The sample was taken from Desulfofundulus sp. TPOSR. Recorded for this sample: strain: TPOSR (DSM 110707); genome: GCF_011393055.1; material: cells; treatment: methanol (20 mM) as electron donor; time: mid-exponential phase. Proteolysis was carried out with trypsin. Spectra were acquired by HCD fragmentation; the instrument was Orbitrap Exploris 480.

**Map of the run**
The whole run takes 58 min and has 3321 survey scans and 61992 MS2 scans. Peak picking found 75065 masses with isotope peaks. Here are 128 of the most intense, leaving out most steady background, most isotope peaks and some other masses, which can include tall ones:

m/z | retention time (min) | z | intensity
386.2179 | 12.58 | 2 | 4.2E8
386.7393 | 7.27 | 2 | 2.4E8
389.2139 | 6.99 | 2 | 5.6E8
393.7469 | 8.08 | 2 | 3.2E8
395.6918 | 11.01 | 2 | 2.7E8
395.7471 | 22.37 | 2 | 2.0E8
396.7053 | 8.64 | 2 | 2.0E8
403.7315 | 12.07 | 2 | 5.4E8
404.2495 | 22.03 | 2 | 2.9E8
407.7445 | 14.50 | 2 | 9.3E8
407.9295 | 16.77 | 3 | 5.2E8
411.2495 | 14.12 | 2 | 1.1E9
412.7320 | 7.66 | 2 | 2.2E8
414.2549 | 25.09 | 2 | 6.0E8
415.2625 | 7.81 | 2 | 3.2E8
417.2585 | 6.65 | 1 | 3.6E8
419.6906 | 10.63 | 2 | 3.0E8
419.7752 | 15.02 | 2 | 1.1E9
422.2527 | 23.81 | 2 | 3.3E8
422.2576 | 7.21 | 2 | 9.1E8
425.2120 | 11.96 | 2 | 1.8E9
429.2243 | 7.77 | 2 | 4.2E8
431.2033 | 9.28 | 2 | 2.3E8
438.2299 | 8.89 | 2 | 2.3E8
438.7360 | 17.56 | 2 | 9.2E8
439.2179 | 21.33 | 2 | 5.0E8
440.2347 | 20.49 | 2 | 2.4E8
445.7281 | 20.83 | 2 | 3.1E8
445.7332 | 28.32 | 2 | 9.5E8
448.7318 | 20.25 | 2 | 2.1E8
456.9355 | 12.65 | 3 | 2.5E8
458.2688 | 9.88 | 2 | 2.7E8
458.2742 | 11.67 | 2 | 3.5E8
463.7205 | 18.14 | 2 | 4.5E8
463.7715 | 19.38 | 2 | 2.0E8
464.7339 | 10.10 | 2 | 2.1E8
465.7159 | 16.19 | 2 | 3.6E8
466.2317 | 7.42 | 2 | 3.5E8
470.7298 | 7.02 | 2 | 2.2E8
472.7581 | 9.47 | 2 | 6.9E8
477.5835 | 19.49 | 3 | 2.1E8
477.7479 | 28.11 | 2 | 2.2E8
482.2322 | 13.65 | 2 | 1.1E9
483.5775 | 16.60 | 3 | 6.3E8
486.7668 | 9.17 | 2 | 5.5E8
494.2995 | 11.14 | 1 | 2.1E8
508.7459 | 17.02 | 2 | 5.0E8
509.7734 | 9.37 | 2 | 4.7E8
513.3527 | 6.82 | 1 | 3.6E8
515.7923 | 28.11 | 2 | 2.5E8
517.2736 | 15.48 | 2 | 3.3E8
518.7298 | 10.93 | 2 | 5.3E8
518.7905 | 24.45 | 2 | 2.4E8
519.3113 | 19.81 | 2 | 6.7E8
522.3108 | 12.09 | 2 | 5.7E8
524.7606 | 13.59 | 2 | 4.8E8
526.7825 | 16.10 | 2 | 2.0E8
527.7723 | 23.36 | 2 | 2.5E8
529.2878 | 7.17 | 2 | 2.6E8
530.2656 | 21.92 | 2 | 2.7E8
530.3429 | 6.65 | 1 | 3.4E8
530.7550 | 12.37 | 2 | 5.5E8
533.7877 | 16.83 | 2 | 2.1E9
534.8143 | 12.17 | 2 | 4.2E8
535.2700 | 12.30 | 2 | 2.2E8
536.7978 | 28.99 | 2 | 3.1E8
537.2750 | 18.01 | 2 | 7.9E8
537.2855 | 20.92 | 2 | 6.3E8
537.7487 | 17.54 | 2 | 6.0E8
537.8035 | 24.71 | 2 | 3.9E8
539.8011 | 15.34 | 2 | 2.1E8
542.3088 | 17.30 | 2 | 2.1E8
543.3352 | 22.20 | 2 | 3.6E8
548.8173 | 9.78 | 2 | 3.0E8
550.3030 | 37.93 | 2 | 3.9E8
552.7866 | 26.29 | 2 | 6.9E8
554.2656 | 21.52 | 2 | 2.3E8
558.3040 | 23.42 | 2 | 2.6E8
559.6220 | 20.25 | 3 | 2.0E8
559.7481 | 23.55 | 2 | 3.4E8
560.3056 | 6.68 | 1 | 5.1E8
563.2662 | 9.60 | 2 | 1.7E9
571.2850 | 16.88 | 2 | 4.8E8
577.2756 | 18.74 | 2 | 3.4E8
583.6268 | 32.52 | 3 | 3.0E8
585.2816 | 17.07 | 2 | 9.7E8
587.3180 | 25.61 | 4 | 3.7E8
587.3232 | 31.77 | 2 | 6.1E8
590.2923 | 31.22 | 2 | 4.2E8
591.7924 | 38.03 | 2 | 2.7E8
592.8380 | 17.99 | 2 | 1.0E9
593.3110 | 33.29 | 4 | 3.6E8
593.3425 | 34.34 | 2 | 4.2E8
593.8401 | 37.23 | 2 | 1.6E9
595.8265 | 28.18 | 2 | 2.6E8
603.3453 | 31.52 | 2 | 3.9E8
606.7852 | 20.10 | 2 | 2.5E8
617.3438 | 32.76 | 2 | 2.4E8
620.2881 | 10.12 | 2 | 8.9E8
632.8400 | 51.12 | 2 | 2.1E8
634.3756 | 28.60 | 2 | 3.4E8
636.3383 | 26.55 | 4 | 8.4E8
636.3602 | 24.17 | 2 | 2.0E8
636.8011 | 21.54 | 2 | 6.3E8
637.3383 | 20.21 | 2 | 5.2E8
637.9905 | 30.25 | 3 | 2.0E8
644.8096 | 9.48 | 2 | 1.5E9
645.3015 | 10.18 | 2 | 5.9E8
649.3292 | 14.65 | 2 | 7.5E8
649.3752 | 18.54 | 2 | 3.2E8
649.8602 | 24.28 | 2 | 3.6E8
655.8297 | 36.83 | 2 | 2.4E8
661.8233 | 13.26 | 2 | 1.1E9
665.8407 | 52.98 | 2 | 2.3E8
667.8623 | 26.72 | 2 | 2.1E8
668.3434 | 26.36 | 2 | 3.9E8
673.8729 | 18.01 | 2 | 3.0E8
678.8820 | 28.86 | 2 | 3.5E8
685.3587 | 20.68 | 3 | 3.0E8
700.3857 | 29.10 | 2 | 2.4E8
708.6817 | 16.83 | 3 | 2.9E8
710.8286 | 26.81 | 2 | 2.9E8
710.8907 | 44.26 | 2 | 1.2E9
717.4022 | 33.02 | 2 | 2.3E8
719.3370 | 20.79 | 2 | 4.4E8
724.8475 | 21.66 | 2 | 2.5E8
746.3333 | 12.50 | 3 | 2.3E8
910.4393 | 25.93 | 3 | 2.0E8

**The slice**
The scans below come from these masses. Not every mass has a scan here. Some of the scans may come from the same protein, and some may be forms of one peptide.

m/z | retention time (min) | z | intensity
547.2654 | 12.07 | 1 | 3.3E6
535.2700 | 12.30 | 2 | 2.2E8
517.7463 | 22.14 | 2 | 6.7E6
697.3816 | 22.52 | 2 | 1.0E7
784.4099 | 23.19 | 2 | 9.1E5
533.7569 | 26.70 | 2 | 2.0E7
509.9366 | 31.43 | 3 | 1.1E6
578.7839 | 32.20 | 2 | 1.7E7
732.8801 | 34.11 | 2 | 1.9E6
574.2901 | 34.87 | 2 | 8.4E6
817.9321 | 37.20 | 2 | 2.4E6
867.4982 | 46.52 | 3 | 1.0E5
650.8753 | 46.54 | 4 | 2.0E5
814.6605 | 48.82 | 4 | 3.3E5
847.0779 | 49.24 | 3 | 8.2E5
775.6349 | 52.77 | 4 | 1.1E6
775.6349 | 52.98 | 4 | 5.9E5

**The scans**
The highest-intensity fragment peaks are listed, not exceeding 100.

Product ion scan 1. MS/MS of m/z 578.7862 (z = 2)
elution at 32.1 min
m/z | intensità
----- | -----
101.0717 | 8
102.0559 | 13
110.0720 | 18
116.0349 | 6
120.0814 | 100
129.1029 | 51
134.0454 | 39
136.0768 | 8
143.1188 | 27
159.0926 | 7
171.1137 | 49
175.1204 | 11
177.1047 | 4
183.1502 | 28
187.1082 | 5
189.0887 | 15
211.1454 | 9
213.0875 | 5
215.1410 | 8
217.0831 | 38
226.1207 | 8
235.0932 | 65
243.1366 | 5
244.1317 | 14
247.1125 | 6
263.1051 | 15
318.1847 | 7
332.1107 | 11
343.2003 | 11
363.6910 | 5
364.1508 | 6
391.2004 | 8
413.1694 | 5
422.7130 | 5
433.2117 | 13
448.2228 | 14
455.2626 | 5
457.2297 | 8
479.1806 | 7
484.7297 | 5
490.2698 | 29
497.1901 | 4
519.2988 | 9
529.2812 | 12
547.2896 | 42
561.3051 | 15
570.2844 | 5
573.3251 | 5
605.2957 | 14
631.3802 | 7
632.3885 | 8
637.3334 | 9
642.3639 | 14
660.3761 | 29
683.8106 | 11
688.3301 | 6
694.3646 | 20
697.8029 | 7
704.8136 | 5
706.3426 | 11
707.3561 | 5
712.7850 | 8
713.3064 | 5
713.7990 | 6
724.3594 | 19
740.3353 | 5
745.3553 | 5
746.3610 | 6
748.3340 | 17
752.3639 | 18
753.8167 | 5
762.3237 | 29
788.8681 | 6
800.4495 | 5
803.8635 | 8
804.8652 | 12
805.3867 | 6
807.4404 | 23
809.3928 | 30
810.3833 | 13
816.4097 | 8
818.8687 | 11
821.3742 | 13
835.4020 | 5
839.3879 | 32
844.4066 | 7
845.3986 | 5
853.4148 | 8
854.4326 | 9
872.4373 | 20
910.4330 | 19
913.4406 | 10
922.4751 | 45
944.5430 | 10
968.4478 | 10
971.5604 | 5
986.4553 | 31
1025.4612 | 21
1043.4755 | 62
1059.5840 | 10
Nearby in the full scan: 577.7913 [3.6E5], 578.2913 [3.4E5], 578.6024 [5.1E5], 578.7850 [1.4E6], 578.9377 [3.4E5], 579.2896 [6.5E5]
Sequence: LGFDKVFDTD
Probability correct: 99%
Source protein: NAD(P)-dependent iron-only hydrogenase catalytic subunit (SAMN02745219_01250, A0A1M6EME0, Desulfofundulus thermosubterraneus)
Identified fragments: y1-H2O = 116.0349; imm(F) = 120.0814; y1 = 134.0454; a2 = 143.1188; b2 = 171.1137; y2-H2O = 217.0831; y2 = 235.0932; int DK = 244.1317; int FD = 263.1051; b3 = 318.1847; y3-H2O = 332.1107; int DKV = 343.2003; int FDT = 364.1508; int FDK = 391.2004; b4 = 433.2117; int GFDK = 448.2228; y4-H2O = 479.1806; y8-H2O 2+ = 484.7297; int FDKV = 490.2698; y4 = 497.1901; b5 = 561.3051; b6-H2O = 642.3639; b6 = 660.3761; y6-H2O = 706.3426; y6 = 724.3594; b7 = 807.4404; y7-H2O = 821.3742; y7 = 839.3879; b8 = 922.4751; y8-H2O = 968.4478; y8 = 986.4553; y9-H2O = 1025.4612; y9 = 1043.4755

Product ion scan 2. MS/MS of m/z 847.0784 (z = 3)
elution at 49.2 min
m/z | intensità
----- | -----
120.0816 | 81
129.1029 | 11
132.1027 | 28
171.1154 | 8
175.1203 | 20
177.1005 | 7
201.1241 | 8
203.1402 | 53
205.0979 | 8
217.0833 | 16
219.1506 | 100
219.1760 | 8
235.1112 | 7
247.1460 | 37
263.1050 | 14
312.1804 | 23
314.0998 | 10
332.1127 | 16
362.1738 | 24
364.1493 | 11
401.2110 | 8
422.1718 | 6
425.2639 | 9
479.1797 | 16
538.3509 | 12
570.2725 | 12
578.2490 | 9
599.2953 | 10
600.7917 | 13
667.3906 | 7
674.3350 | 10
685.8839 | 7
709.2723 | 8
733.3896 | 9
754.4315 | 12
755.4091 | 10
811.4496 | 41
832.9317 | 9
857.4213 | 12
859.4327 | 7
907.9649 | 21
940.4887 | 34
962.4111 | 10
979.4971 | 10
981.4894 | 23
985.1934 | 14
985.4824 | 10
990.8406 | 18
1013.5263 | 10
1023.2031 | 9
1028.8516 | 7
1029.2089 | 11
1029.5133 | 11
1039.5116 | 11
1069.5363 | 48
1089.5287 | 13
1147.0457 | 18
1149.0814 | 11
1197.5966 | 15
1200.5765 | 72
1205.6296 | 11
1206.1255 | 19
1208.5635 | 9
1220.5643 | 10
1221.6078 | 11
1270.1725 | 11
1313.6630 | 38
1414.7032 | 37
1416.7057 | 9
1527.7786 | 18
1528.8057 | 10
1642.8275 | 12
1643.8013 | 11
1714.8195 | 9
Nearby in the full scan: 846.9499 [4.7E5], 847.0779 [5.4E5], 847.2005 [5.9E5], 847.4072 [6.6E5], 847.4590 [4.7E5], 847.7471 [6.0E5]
Sequence: VFDTDFTADLTIMEEGSELIHR
Probability correct: 99%
Source protein: NAD(P)-dependent iron-only hydrogenase catalytic subunit (SAMN02745219_01250, A0A1M6EME0, Desulfofundulus thermosubterraneus)
Identified fragments: imm(F) = 120.0816; y1 = 175.1203; int DT = 217.0833; a2 = 219.1506; int FD-CO = 235.1112; b2 = 247.1460; int FD = 263.1050; y2 = 312.1804; int DTD-H2O = 314.0998; int DTD = 332.1127; b3 = 362.1738; y3 = 425.2639; int FDTD = 479.1797; y4 = 538.3509; b5 = 578.2490; y10 2+ = 600.7917; y5 = 667.3906; y6 = 754.4315; y7 = 811.4496; y16 2+ = 907.9649; y8 = 940.4887; y17 2+ = 981.4894; y9 = 1069.5363; y19 2+ = 1089.5287; y20 2+ = 1147.0457; y10 = 1200.5765; b11-H2O = 1208.5635; y21 2+ = 1220.5643; y11 = 1313.6630; y12 = 1414.7032; y13 = 1527.7786; y14 = 1642.8275

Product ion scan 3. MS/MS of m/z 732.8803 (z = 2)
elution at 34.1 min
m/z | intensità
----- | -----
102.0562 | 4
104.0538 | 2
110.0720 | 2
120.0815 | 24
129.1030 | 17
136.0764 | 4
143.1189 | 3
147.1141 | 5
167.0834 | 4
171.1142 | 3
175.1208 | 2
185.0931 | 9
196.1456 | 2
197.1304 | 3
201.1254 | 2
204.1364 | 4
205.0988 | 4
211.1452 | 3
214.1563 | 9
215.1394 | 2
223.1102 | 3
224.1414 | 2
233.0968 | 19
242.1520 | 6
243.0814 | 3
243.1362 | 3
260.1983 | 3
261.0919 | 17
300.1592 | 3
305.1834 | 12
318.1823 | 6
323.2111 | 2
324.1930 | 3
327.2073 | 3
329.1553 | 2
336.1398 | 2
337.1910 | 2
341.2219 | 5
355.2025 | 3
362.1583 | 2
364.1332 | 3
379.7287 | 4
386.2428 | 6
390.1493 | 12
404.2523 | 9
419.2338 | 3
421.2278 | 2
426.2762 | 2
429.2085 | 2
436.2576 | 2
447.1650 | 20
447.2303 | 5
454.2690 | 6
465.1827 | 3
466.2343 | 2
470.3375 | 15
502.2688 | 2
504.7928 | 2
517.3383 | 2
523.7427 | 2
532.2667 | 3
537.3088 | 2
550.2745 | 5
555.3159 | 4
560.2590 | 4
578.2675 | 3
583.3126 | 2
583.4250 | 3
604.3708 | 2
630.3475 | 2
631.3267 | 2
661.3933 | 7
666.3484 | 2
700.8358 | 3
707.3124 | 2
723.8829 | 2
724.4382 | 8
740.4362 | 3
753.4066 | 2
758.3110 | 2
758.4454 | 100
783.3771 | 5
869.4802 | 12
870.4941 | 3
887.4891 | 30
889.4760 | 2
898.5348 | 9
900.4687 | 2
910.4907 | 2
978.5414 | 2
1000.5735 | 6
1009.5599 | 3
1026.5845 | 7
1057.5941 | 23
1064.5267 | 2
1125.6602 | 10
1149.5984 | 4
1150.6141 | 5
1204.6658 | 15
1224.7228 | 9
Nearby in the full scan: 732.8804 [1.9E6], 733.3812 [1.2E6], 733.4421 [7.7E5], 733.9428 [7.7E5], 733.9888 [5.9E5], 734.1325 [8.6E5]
Sequence: EMFGLEPGSIVTGK
Probability correct: 99%
Source protein: NAD(P)-dependent iron-only hydrogenase catalytic subunit (SAMN02745219_01250, A0A1M6EME0, Desulfofundulus thermosubterraneus)
Identified fragments: a1 = 102.0562; imm(M) = 104.0538; imm(F) = 120.0815; y1-H2O = 129.1030; int GL-CO = 143.1189; y1 = 147.1141; int GL = 171.1142; int SI = 201.1254; y2 = 204.1364; int FG = 205.0988; int LE-CO = 215.1394; a2 = 233.0968; b2-H2O = 243.0814; int LE = 243.1362; b2 = 261.0919; int GLE = 300.1592; y3 = 305.1834; int FGL = 318.1823; int MFG = 336.1398; int PGSI = 355.2025; y8 2+ = 379.7287; y4-H2O = 386.2428; b3-H2O = 390.1493; y4 = 404.2523; int FGLE = 447.2303; int PGSIV = 454.2690; b4 = 465.1827; y5 = 517.3383; a5 = 550.2745; int PGSIVT = 555.3159; b5-H2O = 560.2590; b5 = 578.2675; y6 = 604.3708; y7 = 661.3933; b6 = 707.3124; y8-H2O = 740.4362; y8 = 758.4454; y9-H2O = 869.4802; y9 = 887.4891; y10 = 1000.5735; y11 = 1057.5941; y12 = 1204.6658

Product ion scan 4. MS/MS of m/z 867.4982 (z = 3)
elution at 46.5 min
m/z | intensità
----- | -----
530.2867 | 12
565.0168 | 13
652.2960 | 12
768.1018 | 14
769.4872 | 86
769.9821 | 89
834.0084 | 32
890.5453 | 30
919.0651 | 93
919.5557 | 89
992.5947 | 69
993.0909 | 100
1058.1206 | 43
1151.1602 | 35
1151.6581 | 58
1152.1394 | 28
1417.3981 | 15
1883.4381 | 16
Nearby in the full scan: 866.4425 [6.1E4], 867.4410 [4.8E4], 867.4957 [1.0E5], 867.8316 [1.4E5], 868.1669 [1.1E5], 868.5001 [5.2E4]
Sequence: VSIGEMFGLEPGSIVTGKLVAALRR
Probability correct: 90%
Source protein: NAD(P)-dependent iron-only hydrogenase catalytic subunit (SAMN02745219_01250, A0A1M6EME0, Desulfofundulus thermosubterraneus)
Identified fragments: y15 2+ = 769.4872; y15 2+ isotope = 769.9821; y16 2+ = 834.0084; y17 2+ = 890.5453; y18 2+ = 919.0651; y19 2+ = 992.5947; y19 2+ isotope = 993.0909; y20 2+ = 1058.1206; y22 2+ = 1151.1602; y22 2+ isotope = 1151.6581

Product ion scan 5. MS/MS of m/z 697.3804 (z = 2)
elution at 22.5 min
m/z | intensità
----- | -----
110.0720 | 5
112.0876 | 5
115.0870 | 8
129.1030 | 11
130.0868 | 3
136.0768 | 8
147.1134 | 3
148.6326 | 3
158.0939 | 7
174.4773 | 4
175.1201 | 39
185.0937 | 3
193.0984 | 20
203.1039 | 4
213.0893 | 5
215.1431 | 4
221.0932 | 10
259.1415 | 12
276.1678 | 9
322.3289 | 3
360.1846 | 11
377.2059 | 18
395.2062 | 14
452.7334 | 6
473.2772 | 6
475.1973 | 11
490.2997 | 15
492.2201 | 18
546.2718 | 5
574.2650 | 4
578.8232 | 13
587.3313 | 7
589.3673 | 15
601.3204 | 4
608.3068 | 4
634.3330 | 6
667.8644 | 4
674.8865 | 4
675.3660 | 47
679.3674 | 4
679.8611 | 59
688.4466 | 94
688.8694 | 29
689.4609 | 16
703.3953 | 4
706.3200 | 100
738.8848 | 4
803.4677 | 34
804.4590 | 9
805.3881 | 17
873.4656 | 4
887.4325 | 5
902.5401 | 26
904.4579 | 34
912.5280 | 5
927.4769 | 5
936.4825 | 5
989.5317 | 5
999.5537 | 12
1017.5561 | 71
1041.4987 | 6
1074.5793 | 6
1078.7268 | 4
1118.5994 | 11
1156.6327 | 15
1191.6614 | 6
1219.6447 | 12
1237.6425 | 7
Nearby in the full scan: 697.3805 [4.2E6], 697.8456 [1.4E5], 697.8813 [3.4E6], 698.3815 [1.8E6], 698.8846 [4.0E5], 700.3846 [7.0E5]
Sequence: GYRDVDVVLTTR
Probability correct: 99%
Source protein: NAD(P)-dependent iron-only hydrogenase catalytic subunit (SAMN02745219_01250, A0A1M6EME0, Desulfofundulus thermosubterraneus)
Identified fragments: imm(R-NH3) = 112.0876; imm(Y) = 136.0768; y1-NH3 = 158.0939; y1 = 175.1201; int TT-H2O = 185.0937; a2 = 193.0984; int TT = 203.1039; b2 = 221.0932; y2-NH3 = 259.1415; y2 = 276.1678; y3-NH3 = 360.1846; b8 2+ = 452.7334; y4-NH3 = 473.2772; b4-NH3 = 475.1973; y4 = 490.2997; b4 = 492.2201; b5-NH3 = 574.2650; y10-NH3 2+ = 578.8232; y10 2+ = 587.3313; y5 = 589.3673; b11-H2O 2+ = 601.3204; y6 = 688.4466; parent-NH3 2+ = 688.8694; b6 = 706.3200; y7 = 803.4677; b7 = 805.3881; b8-NH3 = 887.4325; y8 = 902.5401; b8 = 904.4579; y9-H2O = 999.5537; b9 = 1017.5561; b10 = 1118.5994; y10-NH3 = 1156.6327; b11 = 1219.6447

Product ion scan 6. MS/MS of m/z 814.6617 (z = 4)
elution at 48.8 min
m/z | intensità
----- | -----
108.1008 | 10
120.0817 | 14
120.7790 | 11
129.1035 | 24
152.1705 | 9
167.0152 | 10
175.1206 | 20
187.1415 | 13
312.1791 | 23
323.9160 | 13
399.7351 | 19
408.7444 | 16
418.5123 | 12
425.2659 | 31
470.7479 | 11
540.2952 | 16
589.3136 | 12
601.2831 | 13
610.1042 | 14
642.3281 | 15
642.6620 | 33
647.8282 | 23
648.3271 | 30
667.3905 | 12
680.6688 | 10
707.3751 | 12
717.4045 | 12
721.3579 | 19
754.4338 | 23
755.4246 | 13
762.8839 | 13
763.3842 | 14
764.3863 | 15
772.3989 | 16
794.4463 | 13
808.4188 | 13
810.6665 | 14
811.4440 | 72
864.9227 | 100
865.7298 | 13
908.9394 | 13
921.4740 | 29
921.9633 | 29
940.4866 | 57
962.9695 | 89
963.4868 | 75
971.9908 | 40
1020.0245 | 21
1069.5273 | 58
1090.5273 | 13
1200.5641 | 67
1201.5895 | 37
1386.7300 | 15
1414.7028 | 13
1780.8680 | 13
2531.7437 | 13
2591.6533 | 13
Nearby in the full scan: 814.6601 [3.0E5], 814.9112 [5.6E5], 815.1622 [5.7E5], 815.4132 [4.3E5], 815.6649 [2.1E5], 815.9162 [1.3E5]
Compared with scan 2, the neutral mass is about 716.40 Da heavier. Recurring here: that scan's y3, y5, y6, y7, y8, y9, y10 and y12.
Sequence: RLGFDKVFDTDFTADLTIMEEGSELIHR
Probability correct: 99%
Source protein: NAD(P)-dependent iron-only hydrogenase catalytic subunit (SAMN02745219_01250, A0A1M6EME0, Desulfofundulus thermosubterraneus)
Identified fragments: imm(F) = 120.0817; y1 = 175.1206; y2 = 312.1791; b7-H2O 2+ = 399.7351; b7 2+ = 408.7444; y3 = 425.2659; y8 2+ = 470.7479; b5 = 589.3136; b11 2+ = 647.8282; b17 3+ = 648.3271; y5 = 667.3905; b6 = 717.4045; b12 2+ = 721.3579; y6 = 754.4338; b13-H2O 2+ = 762.8839; b13-NH3 2+ = 763.3842; y13 2+ = 764.3863; y7 = 811.4440; b15 2+ = 864.9227; b16 2+ = 921.4740; y8 = 940.4866; b17-H2O 2+ = 962.9695; b17-NH3 2+ = 963.4868; b17 2+ = 971.9908; b18-NH3 2+ = 1020.0245; y9 = 1069.5273; y10 = 1200.5641; y12 = 1414.7028

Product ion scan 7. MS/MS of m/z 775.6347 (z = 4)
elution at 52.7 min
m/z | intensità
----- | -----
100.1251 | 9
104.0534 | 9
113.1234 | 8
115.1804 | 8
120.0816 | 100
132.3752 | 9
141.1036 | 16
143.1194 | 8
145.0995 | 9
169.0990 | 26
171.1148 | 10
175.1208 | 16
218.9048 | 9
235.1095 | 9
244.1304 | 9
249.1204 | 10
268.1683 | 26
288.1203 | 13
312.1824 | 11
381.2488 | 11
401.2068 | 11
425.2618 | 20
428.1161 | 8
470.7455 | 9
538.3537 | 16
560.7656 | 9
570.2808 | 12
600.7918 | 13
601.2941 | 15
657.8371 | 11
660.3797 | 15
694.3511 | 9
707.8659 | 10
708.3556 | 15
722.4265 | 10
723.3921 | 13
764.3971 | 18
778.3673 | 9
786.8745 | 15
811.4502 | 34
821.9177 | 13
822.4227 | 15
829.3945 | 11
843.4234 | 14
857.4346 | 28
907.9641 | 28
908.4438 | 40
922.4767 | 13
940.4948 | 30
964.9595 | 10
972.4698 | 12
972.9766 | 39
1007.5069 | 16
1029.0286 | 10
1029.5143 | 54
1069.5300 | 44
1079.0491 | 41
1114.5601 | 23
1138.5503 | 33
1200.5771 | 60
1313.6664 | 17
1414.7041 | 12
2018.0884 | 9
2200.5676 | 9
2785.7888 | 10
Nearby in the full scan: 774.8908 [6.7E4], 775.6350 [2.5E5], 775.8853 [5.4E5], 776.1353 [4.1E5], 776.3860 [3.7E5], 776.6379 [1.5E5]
Compared with scan 6, this peptide measures about 156.11 Da lighter. The peaks in common include that scan's y3, y7, y8, y8 2+, y9, y10, y12 and y13 2+. Moved by the same mass, divided by the ion's charge: that scan's b15 2+ to 786.8745 (b14 2+ here), b16 2+ to 843.4234 (b15 2+ here).
Sequence: LGFDKVFDTDFTADLTIMEEGSELIHR
Probability correct: 99%
Source protein: NAD(P)-dependent iron-only hydrogenase catalytic subunit (SAMN02745219_01250, A0A1M6EME0, Desulfofundulus thermosubterraneus)
Identified fragments: imm(M) = 104.0534; imm(F) = 120.0816; a2 = 143.1194; b2 = 171.1148; y1 = 175.1208; int DK = 244.1304; int TAD = 288.1203; y2 = 312.1824; int TADL = 401.2068; y3 = 425.2618; y8 2+ = 470.7455; y4 = 538.3537; b10-H2O 2+ = 560.7656; y10 2+ = 600.7918; y10 2+ isotope = 601.2941; b6 = 660.3797; y12 2+ = 707.8659; y13 2+ = 764.3971; b14-NH3 2+ = 778.3673; b14 2+ = 786.8745; y7 = 811.4502; y14 2+ = 821.9177; y14 2+ isotope = 822.4227; b15 2+ = 843.4234; y15 2+ = 857.4346; y16 2+ = 907.9641; b8 = 922.4767; y8 = 940.4948; y17-NH3 2+ = 972.9766; b18-NH3 2+ = 1007.5069; y9 = 1069.5300; b10 = 1138.5503; y10 = 1200.5771; y11 = 1313.6664; y12 = 1414.7041

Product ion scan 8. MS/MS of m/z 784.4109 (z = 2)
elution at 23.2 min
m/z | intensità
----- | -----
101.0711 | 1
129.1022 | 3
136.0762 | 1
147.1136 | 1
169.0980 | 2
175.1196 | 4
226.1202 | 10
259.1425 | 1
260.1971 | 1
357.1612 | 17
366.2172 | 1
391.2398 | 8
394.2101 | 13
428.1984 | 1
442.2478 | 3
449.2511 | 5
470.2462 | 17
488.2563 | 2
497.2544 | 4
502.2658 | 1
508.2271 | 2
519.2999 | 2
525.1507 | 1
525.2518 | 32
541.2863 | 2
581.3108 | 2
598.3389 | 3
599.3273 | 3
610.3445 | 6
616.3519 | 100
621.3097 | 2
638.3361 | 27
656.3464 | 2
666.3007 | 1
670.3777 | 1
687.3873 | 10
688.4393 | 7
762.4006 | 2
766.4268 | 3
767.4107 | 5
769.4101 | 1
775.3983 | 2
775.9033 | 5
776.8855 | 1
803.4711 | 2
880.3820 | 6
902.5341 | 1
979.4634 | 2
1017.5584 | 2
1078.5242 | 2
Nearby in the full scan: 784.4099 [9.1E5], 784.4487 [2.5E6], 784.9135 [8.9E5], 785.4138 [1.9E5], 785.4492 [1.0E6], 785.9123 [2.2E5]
Compared with scan 5, the neutral mass is about 174.06 Da heavier. Recurring here: scan 5's y1, y6, y7 and y8. Moved by the same mass: scan 5's b6 to 880.3820 (b8 here), b7 to 979.4634 (b9 here), b8 to 1078.5242 (b10 here).
Sequence: SSGYRDVDVVLTTR
Probability correct: 90%
Source protein: NAD(P)-dependent iron-only hydrogenase catalytic subunit (SAMN02745219_01250, A0A1M6EME0, Desulfofundulus thermosubterraneus)
Identified fragments: imm(Y) = 136.0762; y1 = 175.1196; y2-NH3 = 259.1425; y6 = 688.4393; parent-H2O 2+ = 775.3983; parent-NH3 2+ = 775.9033; y7 = 803.4711; b8 = 880.3820; y8 = 902.5341; b9 = 979.4634; y9 = 1017.5584; b10 = 1078.5242

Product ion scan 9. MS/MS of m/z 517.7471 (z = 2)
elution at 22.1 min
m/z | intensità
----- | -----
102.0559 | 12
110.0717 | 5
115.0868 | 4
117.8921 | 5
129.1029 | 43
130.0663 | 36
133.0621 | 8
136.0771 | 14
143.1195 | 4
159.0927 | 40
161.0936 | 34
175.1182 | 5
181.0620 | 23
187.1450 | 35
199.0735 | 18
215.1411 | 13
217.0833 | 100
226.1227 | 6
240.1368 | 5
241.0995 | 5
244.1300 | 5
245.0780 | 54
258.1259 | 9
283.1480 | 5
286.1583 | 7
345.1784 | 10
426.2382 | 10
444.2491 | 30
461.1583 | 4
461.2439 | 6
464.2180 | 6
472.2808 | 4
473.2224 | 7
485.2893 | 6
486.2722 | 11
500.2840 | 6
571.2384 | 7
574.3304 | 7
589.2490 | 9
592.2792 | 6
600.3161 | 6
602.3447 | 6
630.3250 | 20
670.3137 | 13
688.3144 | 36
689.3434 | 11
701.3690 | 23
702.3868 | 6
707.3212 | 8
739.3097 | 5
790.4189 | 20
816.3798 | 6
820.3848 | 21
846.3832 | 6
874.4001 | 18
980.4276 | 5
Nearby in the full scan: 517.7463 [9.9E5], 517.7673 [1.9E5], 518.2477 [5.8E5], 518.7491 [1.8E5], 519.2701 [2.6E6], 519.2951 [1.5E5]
Sequence: DETDKVWAA
Probability correct: 99%
Source protein: NAD(P)-dependent iron-only hydrogenase catalytic subunit (SAMN02745219_01250, A0A1M6EME0, Desulfofundulus thermosubterraneus)
Identified fragments: imm(E) = 102.0559; imm(W) = 159.0927; y2 = 161.0936; a2 = 217.0833; int DK = 244.1300; b2 = 245.0780; int WA = 258.1259; int VW = 286.1583; y6 2+ = 345.1784; int TDKV = 444.2491; b4 = 461.1583; b8-H2O 2+ = 464.2180; b8 2+ = 473.2224; int KVWA = 485.2893; b5-H2O = 571.2384; y5 = 574.3304; b5 = 589.2490; b6-H2O = 670.3137; b6 = 688.3144; y7 = 790.4189; b7 = 874.4001

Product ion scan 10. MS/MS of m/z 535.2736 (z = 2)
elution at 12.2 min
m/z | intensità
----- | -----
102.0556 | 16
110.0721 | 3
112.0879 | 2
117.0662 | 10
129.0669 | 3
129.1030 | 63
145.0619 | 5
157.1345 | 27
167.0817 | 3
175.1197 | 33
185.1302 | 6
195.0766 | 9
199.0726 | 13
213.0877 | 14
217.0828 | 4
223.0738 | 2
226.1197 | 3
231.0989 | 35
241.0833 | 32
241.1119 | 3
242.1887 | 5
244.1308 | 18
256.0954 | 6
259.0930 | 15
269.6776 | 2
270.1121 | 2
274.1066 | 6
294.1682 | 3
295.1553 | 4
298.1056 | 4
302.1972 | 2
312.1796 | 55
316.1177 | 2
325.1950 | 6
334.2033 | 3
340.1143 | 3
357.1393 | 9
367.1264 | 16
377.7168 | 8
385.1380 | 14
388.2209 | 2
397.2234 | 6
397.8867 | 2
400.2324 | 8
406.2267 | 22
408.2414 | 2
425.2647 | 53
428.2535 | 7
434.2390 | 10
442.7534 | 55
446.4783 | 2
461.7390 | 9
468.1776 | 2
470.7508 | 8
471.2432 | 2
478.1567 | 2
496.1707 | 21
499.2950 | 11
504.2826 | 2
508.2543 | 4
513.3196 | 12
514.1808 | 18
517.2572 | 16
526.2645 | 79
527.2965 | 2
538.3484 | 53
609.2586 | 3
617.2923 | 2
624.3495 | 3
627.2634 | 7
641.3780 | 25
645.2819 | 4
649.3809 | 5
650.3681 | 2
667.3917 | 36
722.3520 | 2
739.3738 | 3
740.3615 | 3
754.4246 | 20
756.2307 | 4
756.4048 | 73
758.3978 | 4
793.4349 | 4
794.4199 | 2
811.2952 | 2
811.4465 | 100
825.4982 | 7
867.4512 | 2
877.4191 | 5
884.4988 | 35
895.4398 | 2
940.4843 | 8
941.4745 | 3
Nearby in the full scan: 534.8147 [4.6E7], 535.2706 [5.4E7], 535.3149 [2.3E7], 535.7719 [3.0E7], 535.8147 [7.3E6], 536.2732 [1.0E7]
Relative to scan 2, this peptide measures about 1469.68 Da lighter. Shared peaks include scan 2's y1, y2, y3, y4, y5, y6, y7 and y8.
Sequence: EEGSELIHR
Probability correct: 90%
Source protein: NAD(P)-dependent iron-only hydrogenase catalytic subunit (SAMN02745219_01250, A0A1M6EME0, Desulfofundulus thermosubterraneus)
Identified fragments: a1 = 102.0556; imm(H) = 110.0721; imm(R-NH3) = 112.0879; int GS-CO = 117.0662; int GS = 145.0619; y1 = 175.1197; int SE-H2O = 199.0726; int SE = 217.0828; a2 = 231.0989; b2-H2O = 241.0833; int EGS-H2O = 256.0954; b2 = 259.0930; y4 2+ = 269.6776; int EGS = 274.1066; y2-H2O = 294.1682; y2-NH3 = 295.1553; b3-H2O = 298.1056; y2 = 312.1796; b3 = 316.1177; y5-H2O 2+ = 325.1950; y5 2+ = 334.2033; y6 2+ = 377.7168; b4-H2O = 385.1380; y7-H2O 2+ = 397.2234; y7 2+ = 406.2267; y3-NH3 = 408.2414; y3 = 425.2647; y8-H2O 2+ = 461.7390; y8 2+ = 470.7508; b5-H2O = 514.1808; parent-H2O 2+ = 526.2645; y4 = 538.3484; b6-H2O = 627.2634; b6 = 645.2819; y5-H2O = 649.3809; y5-NH3 = 650.3681; y5 = 667.3917; y6 = 754.4246; y7-H2O = 793.4349; y7-NH3 = 794.4199; y7 = 811.4465; y8 = 940.4843

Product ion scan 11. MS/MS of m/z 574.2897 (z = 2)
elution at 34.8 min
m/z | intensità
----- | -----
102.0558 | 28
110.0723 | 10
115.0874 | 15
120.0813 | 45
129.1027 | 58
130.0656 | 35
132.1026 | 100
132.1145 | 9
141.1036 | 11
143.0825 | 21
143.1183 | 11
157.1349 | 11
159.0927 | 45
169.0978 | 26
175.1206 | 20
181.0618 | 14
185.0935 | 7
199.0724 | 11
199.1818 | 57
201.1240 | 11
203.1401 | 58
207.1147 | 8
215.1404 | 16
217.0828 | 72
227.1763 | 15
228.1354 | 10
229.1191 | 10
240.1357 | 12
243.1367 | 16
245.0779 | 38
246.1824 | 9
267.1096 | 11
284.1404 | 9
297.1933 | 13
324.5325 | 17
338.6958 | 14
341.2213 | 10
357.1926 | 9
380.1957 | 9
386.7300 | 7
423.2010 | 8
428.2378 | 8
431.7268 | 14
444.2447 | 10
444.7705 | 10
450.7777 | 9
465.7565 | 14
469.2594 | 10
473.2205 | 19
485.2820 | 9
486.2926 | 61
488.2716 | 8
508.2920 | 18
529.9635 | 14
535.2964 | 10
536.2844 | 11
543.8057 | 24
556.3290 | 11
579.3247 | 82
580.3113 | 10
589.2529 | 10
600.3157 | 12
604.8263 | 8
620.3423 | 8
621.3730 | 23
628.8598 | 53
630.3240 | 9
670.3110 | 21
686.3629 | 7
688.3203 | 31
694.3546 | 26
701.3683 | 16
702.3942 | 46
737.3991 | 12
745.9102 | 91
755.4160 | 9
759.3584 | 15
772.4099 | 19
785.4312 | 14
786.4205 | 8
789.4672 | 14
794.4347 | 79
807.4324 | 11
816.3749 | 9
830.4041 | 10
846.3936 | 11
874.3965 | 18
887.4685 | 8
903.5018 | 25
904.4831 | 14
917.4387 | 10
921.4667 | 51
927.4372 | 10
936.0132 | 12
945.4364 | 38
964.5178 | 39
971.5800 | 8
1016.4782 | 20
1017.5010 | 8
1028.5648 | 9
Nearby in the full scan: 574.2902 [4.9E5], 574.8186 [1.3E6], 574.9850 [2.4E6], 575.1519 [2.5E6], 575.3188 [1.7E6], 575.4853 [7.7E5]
Relative to scan 9, the neutral mass is about 113.09 Da heavier. Shared peaks include scan 9's b2, b5, b6, b7 and b8 2+. Moved by the same mass: that scan's y7 to 903.5018 (y8 here).
Sequence: DETDKVWAAL
Probability correct: 99%
Source protein: NAD(P)-dependent iron-only hydrogenase catalytic subunit (SAMN02745219_01250, A0A1M6EME0, Desulfofundulus thermosubterraneus)
Identified fragments: imm(E) = 102.0558; y1 = 132.1026; imm(W) = 159.0927; y2 = 203.1401; a2 = 217.0828; b2 = 245.0779; int VWA = 357.1926; int TDKV = 444.2447; b8 2+ = 473.2205; b5 = 589.2529; b6-H2O = 670.3110; b6 = 688.3203; y7-NH3 = 785.4312; b7 = 874.3965; y8 = 903.5018; a8 = 917.4387; b8-H2O = 927.4372; b8 = 945.4364; b9 = 1016.4782

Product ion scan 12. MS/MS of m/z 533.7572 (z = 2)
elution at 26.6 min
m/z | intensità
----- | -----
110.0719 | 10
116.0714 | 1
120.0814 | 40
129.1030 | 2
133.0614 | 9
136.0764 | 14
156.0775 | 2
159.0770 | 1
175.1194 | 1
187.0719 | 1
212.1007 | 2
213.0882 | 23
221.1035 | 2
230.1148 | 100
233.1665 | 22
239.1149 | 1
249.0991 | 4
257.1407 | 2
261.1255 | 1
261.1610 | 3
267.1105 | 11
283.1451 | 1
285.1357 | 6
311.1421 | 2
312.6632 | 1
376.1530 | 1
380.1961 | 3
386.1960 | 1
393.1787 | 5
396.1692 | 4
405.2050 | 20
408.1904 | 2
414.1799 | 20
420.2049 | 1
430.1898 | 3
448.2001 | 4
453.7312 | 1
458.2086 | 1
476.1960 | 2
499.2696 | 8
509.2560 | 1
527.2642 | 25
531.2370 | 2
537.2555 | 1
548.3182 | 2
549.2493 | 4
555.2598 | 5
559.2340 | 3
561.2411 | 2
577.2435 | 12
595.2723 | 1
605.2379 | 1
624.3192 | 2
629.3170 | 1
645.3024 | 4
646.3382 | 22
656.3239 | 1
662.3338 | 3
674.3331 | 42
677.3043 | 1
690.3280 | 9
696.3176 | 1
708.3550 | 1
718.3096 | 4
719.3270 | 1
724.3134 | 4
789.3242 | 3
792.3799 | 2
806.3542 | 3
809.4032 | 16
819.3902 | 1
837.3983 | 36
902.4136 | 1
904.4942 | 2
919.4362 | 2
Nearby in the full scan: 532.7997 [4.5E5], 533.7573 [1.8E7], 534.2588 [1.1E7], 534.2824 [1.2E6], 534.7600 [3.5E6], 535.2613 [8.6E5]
Sequence: FIEHFYPN
Probability correct: 99%
Source protein: NAD(P)-dependent iron-only hydrogenase catalytic subunit (SAMN02745219_01250, A0A1M6EME0, Desulfofundulus thermosubterraneus)
Identified fragments: imm(H) = 110.0719; imm(F) = 120.0814; y1 = 133.0614; imm(Y) = 136.0764; y2-NH3 = 213.0882; y2 = 230.1148; a2 = 233.1665; int EH-CO = 239.1149; int EH-H2O = 249.0991; int HF-CO = 257.1407; int YP = 261.1255; b2 = 261.1610; int EH = 267.1105; int FY-CO = 283.1451; int HF = 285.1357; int FY = 311.1421; y3-NH3 = 376.1530; int IEH = 380.1961; y3 = 393.1787; int EHF-H2O = 396.1692; int EHF = 414.1799; int HFY = 448.2001; a4 = 499.2696; b4-H2O = 509.2560; b4 = 527.2642; int EHFY = 577.2435; a5 = 646.3382; b5-H2O = 656.3239; b5 = 674.3331; y5 = 677.3043; y6-NH3 = 789.3242; y6 = 806.3542; a6 = 809.4032; b6-H2O = 819.3902; b6 = 837.3983; y7-NH3 = 902.4136; y7 = 919.4362

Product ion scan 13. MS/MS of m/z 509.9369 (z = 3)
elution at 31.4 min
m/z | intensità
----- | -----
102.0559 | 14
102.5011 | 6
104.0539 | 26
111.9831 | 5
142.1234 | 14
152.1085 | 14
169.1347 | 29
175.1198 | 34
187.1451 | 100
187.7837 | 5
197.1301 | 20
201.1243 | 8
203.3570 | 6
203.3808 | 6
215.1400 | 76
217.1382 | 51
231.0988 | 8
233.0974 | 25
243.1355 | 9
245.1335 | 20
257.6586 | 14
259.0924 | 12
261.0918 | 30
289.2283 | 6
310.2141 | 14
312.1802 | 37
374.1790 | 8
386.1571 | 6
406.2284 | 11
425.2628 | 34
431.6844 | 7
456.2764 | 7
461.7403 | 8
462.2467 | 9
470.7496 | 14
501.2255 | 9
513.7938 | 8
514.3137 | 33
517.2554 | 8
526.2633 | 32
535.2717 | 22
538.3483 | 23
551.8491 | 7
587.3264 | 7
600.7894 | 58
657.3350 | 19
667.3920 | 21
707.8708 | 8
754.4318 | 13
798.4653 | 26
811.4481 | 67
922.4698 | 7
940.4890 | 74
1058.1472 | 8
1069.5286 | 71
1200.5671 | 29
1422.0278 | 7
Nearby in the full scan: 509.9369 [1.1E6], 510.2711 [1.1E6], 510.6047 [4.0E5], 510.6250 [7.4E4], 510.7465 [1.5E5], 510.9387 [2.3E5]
Against scan 10, this peptide measures about 458.26 Da heavier. Recurring here: scan 10's y3, y4, y5, y6, y7, y7 2+, y8 and y8 2+.
Sequence: LTIMEEGSELIHR
Probability correct: 99%
Source protein: NAD(P)-dependent iron-only hydrogenase catalytic subunit (SAMN02745219_01250, A0A1M6EME0, Desulfofundulus thermosubterraneus)
Identified fragments: imm(E) = 102.0559; imm(M) = 104.0539; y1 = 175.1198; a2 = 187.1451; b2-H2O = 197.1301; b2 = 215.1400; int IM-CO = 217.1382; int EE-CO = 231.0988; int ME-CO = 233.0974; int EL = 243.1355; int IM = 245.1335; int EE = 259.0924; int ME = 261.0918; b3-H2O = 310.2141; y2 = 312.1802; int IME = 374.1790; y7 2+ = 406.2284; y3 = 425.2628; y8-H2O 2+ = 461.7403; y8 2+ = 470.7496; y9-H2O 2+ = 526.2633; y9 2+ = 535.2717; y4 = 538.3483; y10 2+ = 600.7894; y11 2+ = 657.3350; y5 = 667.3920; y6 = 754.4318; y7 = 811.4481; y8-H2O = 922.4698; y8 = 940.4890; y9 = 1069.5286; y10 = 1200.5671

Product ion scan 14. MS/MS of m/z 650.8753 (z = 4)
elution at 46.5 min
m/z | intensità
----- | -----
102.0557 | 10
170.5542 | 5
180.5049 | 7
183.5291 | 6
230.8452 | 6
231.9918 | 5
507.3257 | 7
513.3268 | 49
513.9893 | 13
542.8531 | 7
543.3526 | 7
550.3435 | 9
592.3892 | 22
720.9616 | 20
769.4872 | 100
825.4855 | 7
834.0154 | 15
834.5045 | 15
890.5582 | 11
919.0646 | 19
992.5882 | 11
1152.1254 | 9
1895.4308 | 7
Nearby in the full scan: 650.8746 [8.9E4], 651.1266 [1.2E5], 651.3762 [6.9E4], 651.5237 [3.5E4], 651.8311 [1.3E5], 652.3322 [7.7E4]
The same neutral mass as scan 4, at another charge and at about the same time. Recurring here: scan 4's y15 2+, y16 2+, y17 2+, y18 2+ and y19 2+.
Sequence: VSIGEMFGLEPGSIVTGKLVAALRR
Probability correct: 90%
Source protein: NAD(P)-dependent iron-only hydrogenase catalytic subunit (SAMN02745219_01250, A0A1M6EME0, Desulfofundulus thermosubterraneus)
Identified fragments: imm(E) = 102.0557; y15 3+ = 513.3268; y10 2+ = 542.8531; y10 2+ isotope = 543.3526; y11 2+ = 592.3892; y14 2+ = 720.9616; y15 2+ = 769.4872; y16-NH3 2+ = 825.4855; y16 2+ = 834.0154; y17 2+ = 890.5582; y18 2+ = 919.0646; y19 2+ = 992.5882

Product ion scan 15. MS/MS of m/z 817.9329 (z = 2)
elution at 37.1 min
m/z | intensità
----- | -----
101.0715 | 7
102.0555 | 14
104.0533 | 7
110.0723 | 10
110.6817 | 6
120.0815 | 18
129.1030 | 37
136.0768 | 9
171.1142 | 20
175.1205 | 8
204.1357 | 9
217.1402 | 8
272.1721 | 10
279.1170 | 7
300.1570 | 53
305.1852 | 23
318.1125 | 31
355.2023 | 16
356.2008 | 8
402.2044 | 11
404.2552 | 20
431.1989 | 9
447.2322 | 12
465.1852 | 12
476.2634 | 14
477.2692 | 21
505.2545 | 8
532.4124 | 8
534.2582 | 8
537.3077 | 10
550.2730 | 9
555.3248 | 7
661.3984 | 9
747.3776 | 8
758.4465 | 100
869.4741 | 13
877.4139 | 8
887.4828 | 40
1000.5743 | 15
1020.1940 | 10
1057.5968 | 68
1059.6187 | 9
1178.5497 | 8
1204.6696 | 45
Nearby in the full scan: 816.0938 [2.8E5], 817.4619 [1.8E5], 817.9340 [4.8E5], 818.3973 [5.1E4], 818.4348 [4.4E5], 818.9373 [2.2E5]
Relative to scan 3, the neutral mass is about 170.11 Da heavier. The peaks in common include that scan's y3, y4, y7, y8, y9, y10, y11 and y12. Moved by the same mass: scan 3's b2 to 431.1989 (b4 here), b6 to 877.4139 (b8 here).
Sequence: IGEMFGLEPGSIVTGK
Probability correct: 99%
Source protein: NAD(P)-dependent iron-only hydrogenase catalytic subunit (SAMN02745219_01250, A0A1M6EME0, Desulfofundulus thermosubterraneus)
Identified fragments: imm(E) = 102.0555; imm(M) = 104.0533; imm(F) = 120.0815; y1-H2O = 129.1030; b2 = 171.1142; y2 = 204.1357; int MF = 279.1170; b3 = 300.1570; y3 = 305.1852; int GEM = 318.1125; int PGSI = 355.2023; y4 = 404.2552; b4 = 431.1989; int GEMF = 465.1852; y7 = 661.3984; y8 = 758.4465; y9-H2O = 869.4741; b8 = 877.4139; y9 = 887.4828; y10 = 1000.5743; y11 = 1057.5968; y12 = 1204.6696

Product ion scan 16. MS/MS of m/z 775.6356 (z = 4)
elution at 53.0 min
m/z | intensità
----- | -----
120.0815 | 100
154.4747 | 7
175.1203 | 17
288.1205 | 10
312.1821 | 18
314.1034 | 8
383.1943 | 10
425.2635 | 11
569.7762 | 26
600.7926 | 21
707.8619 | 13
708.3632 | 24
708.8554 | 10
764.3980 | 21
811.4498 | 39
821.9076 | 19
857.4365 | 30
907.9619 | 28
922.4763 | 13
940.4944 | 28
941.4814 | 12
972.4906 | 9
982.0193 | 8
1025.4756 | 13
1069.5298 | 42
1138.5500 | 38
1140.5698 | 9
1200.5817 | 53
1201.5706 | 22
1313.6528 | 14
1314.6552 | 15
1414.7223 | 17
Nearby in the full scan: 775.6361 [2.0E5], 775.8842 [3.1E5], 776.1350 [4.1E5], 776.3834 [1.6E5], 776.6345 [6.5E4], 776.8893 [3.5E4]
Same precursor as scan 7 and at about the same time. Recurring here: scan 7's y10 2+, y11, y12, y12 2+, y13 2+, y14 2+, y15 2+ and y16 2+.
Sequence: LGFDKVFDTDFTADLTIMEEGSELIHR
Probability correct: 99%
Source protein: NAD(P)-dependent iron-only hydrogenase catalytic subunit (SAMN02745219_01250, A0A1M6EME0, Desulfofundulus thermosubterraneus)
Identified fragments: imm(F) = 120.0815; y1 = 175.1203; int TAD = 288.1205; y2 = 312.1821; y3 = 425.2635; b10 2+ = 569.7762; y10 2+ = 600.7926; y12 2+ = 707.8619; y13 2+ = 764.3980; y7 = 811.4498; y14 2+ = 821.9076; y15 2+ = 857.4365; y16 2+ = 907.9619; b8 = 922.4763; y8 = 940.4944; b17-H2O 2+ = 941.4814; y17-H2O 2+ = 972.4906; y9 = 1069.5298; b10 = 1138.5500; y10 = 1200.5817; y11 = 1313.6528; y11 isotope = 1314.6552; y12 = 1414.7223

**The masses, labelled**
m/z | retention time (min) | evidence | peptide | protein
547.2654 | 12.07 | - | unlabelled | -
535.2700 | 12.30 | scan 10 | EEGSELIHR | NAD(P)-dependent iron-only hydrogenase catalytic subunit (A0A1M6EME0)
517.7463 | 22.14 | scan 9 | DETDKVWAA | NAD(P)-dependent iron-only hydrogenase catalytic subunit (A0A1M6EME0)
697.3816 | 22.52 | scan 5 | GYRDVDVVLTTR | NAD(P)-dependent iron-only hydrogenase catalytic subunit (A0A1M6EME0)
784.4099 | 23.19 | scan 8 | SSGYRDVDVVLTTR | NAD(P)-dependent iron-only hydrogenase catalytic subunit (A0A1M6EME0)
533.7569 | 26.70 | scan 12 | FIEHFYPN | NAD(P)-dependent iron-only hydrogenase catalytic subunit (A0A1M6EME0)
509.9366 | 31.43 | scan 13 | LTIMEEGSELIHR | NAD(P)-dependent iron-only hydrogenase catalytic subunit (A0A1M6EME0)
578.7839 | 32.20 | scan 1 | LGFDKVFDTD | NAD(P)-dependent iron-only hydrogenase catalytic subunit (A0A1M6EME0)
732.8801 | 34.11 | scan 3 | EMFGLEPGSIVTGK | NAD(P)-dependent iron-only hydrogenase catalytic subunit (A0A1M6EME0)
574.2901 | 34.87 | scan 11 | DETDKVWAAL | NAD(P)-dependent iron-only hydrogenase catalytic subunit (A0A1M6EME0)
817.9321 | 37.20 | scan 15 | IGEMFGLEPGSIVTGK | NAD(P)-dependent iron-only hydrogenase catalytic subunit (A0A1M6EME0)
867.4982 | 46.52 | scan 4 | VSIGEMFGLEPGSIVTGKLVAALRR | NAD(P)-dependent iron-only hydrogenase catalytic subunit (A0A1M6EME0)
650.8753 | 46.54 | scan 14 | VSIGEMFGLEPGSIVTGKLVAALRR | NAD(P)-dependent iron-only hydrogenase catalytic subunit (A0A1M6EME0)
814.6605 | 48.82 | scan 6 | RLGFDKVFDTDFTADLTIMEEGSELIHR | NAD(P)-dependent iron-only hydrogenase catalytic subunit (A0A1M6EME0)
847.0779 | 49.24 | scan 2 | VFDTDFTADLTIMEEGSELIHR | NAD(P)-dependent iron-only hydrogenase catalytic subunit (A0A1M6EME0)
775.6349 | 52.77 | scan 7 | LGFDKVFDTDFTADLTIMEEGSELIHR | NAD(P)-dependent iron-only hydrogenase catalytic subunit (A0A1M6EME0)
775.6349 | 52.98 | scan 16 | LGFDKVFDTDFTADLTIMEEGSELIHR | NAD(P)-dependent iron-only hydrogenase catalytic subunit (A0A1M6EME0)

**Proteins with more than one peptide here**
- Scans 1, 2, 3, 4, 5, 6, 7, 8, 9, 10, 11, 12, 13, 14, 15 and 16: 14 peptides of NAD(P)-dependent iron-only hydrogenase catalytic subunit (SAMN02745219_01250, A0A1M6EME0, Desulfofundulus thermosubterraneus). These scans cover residues 210-219, 236-287, 307-314 and 370-383 of its 574 residues.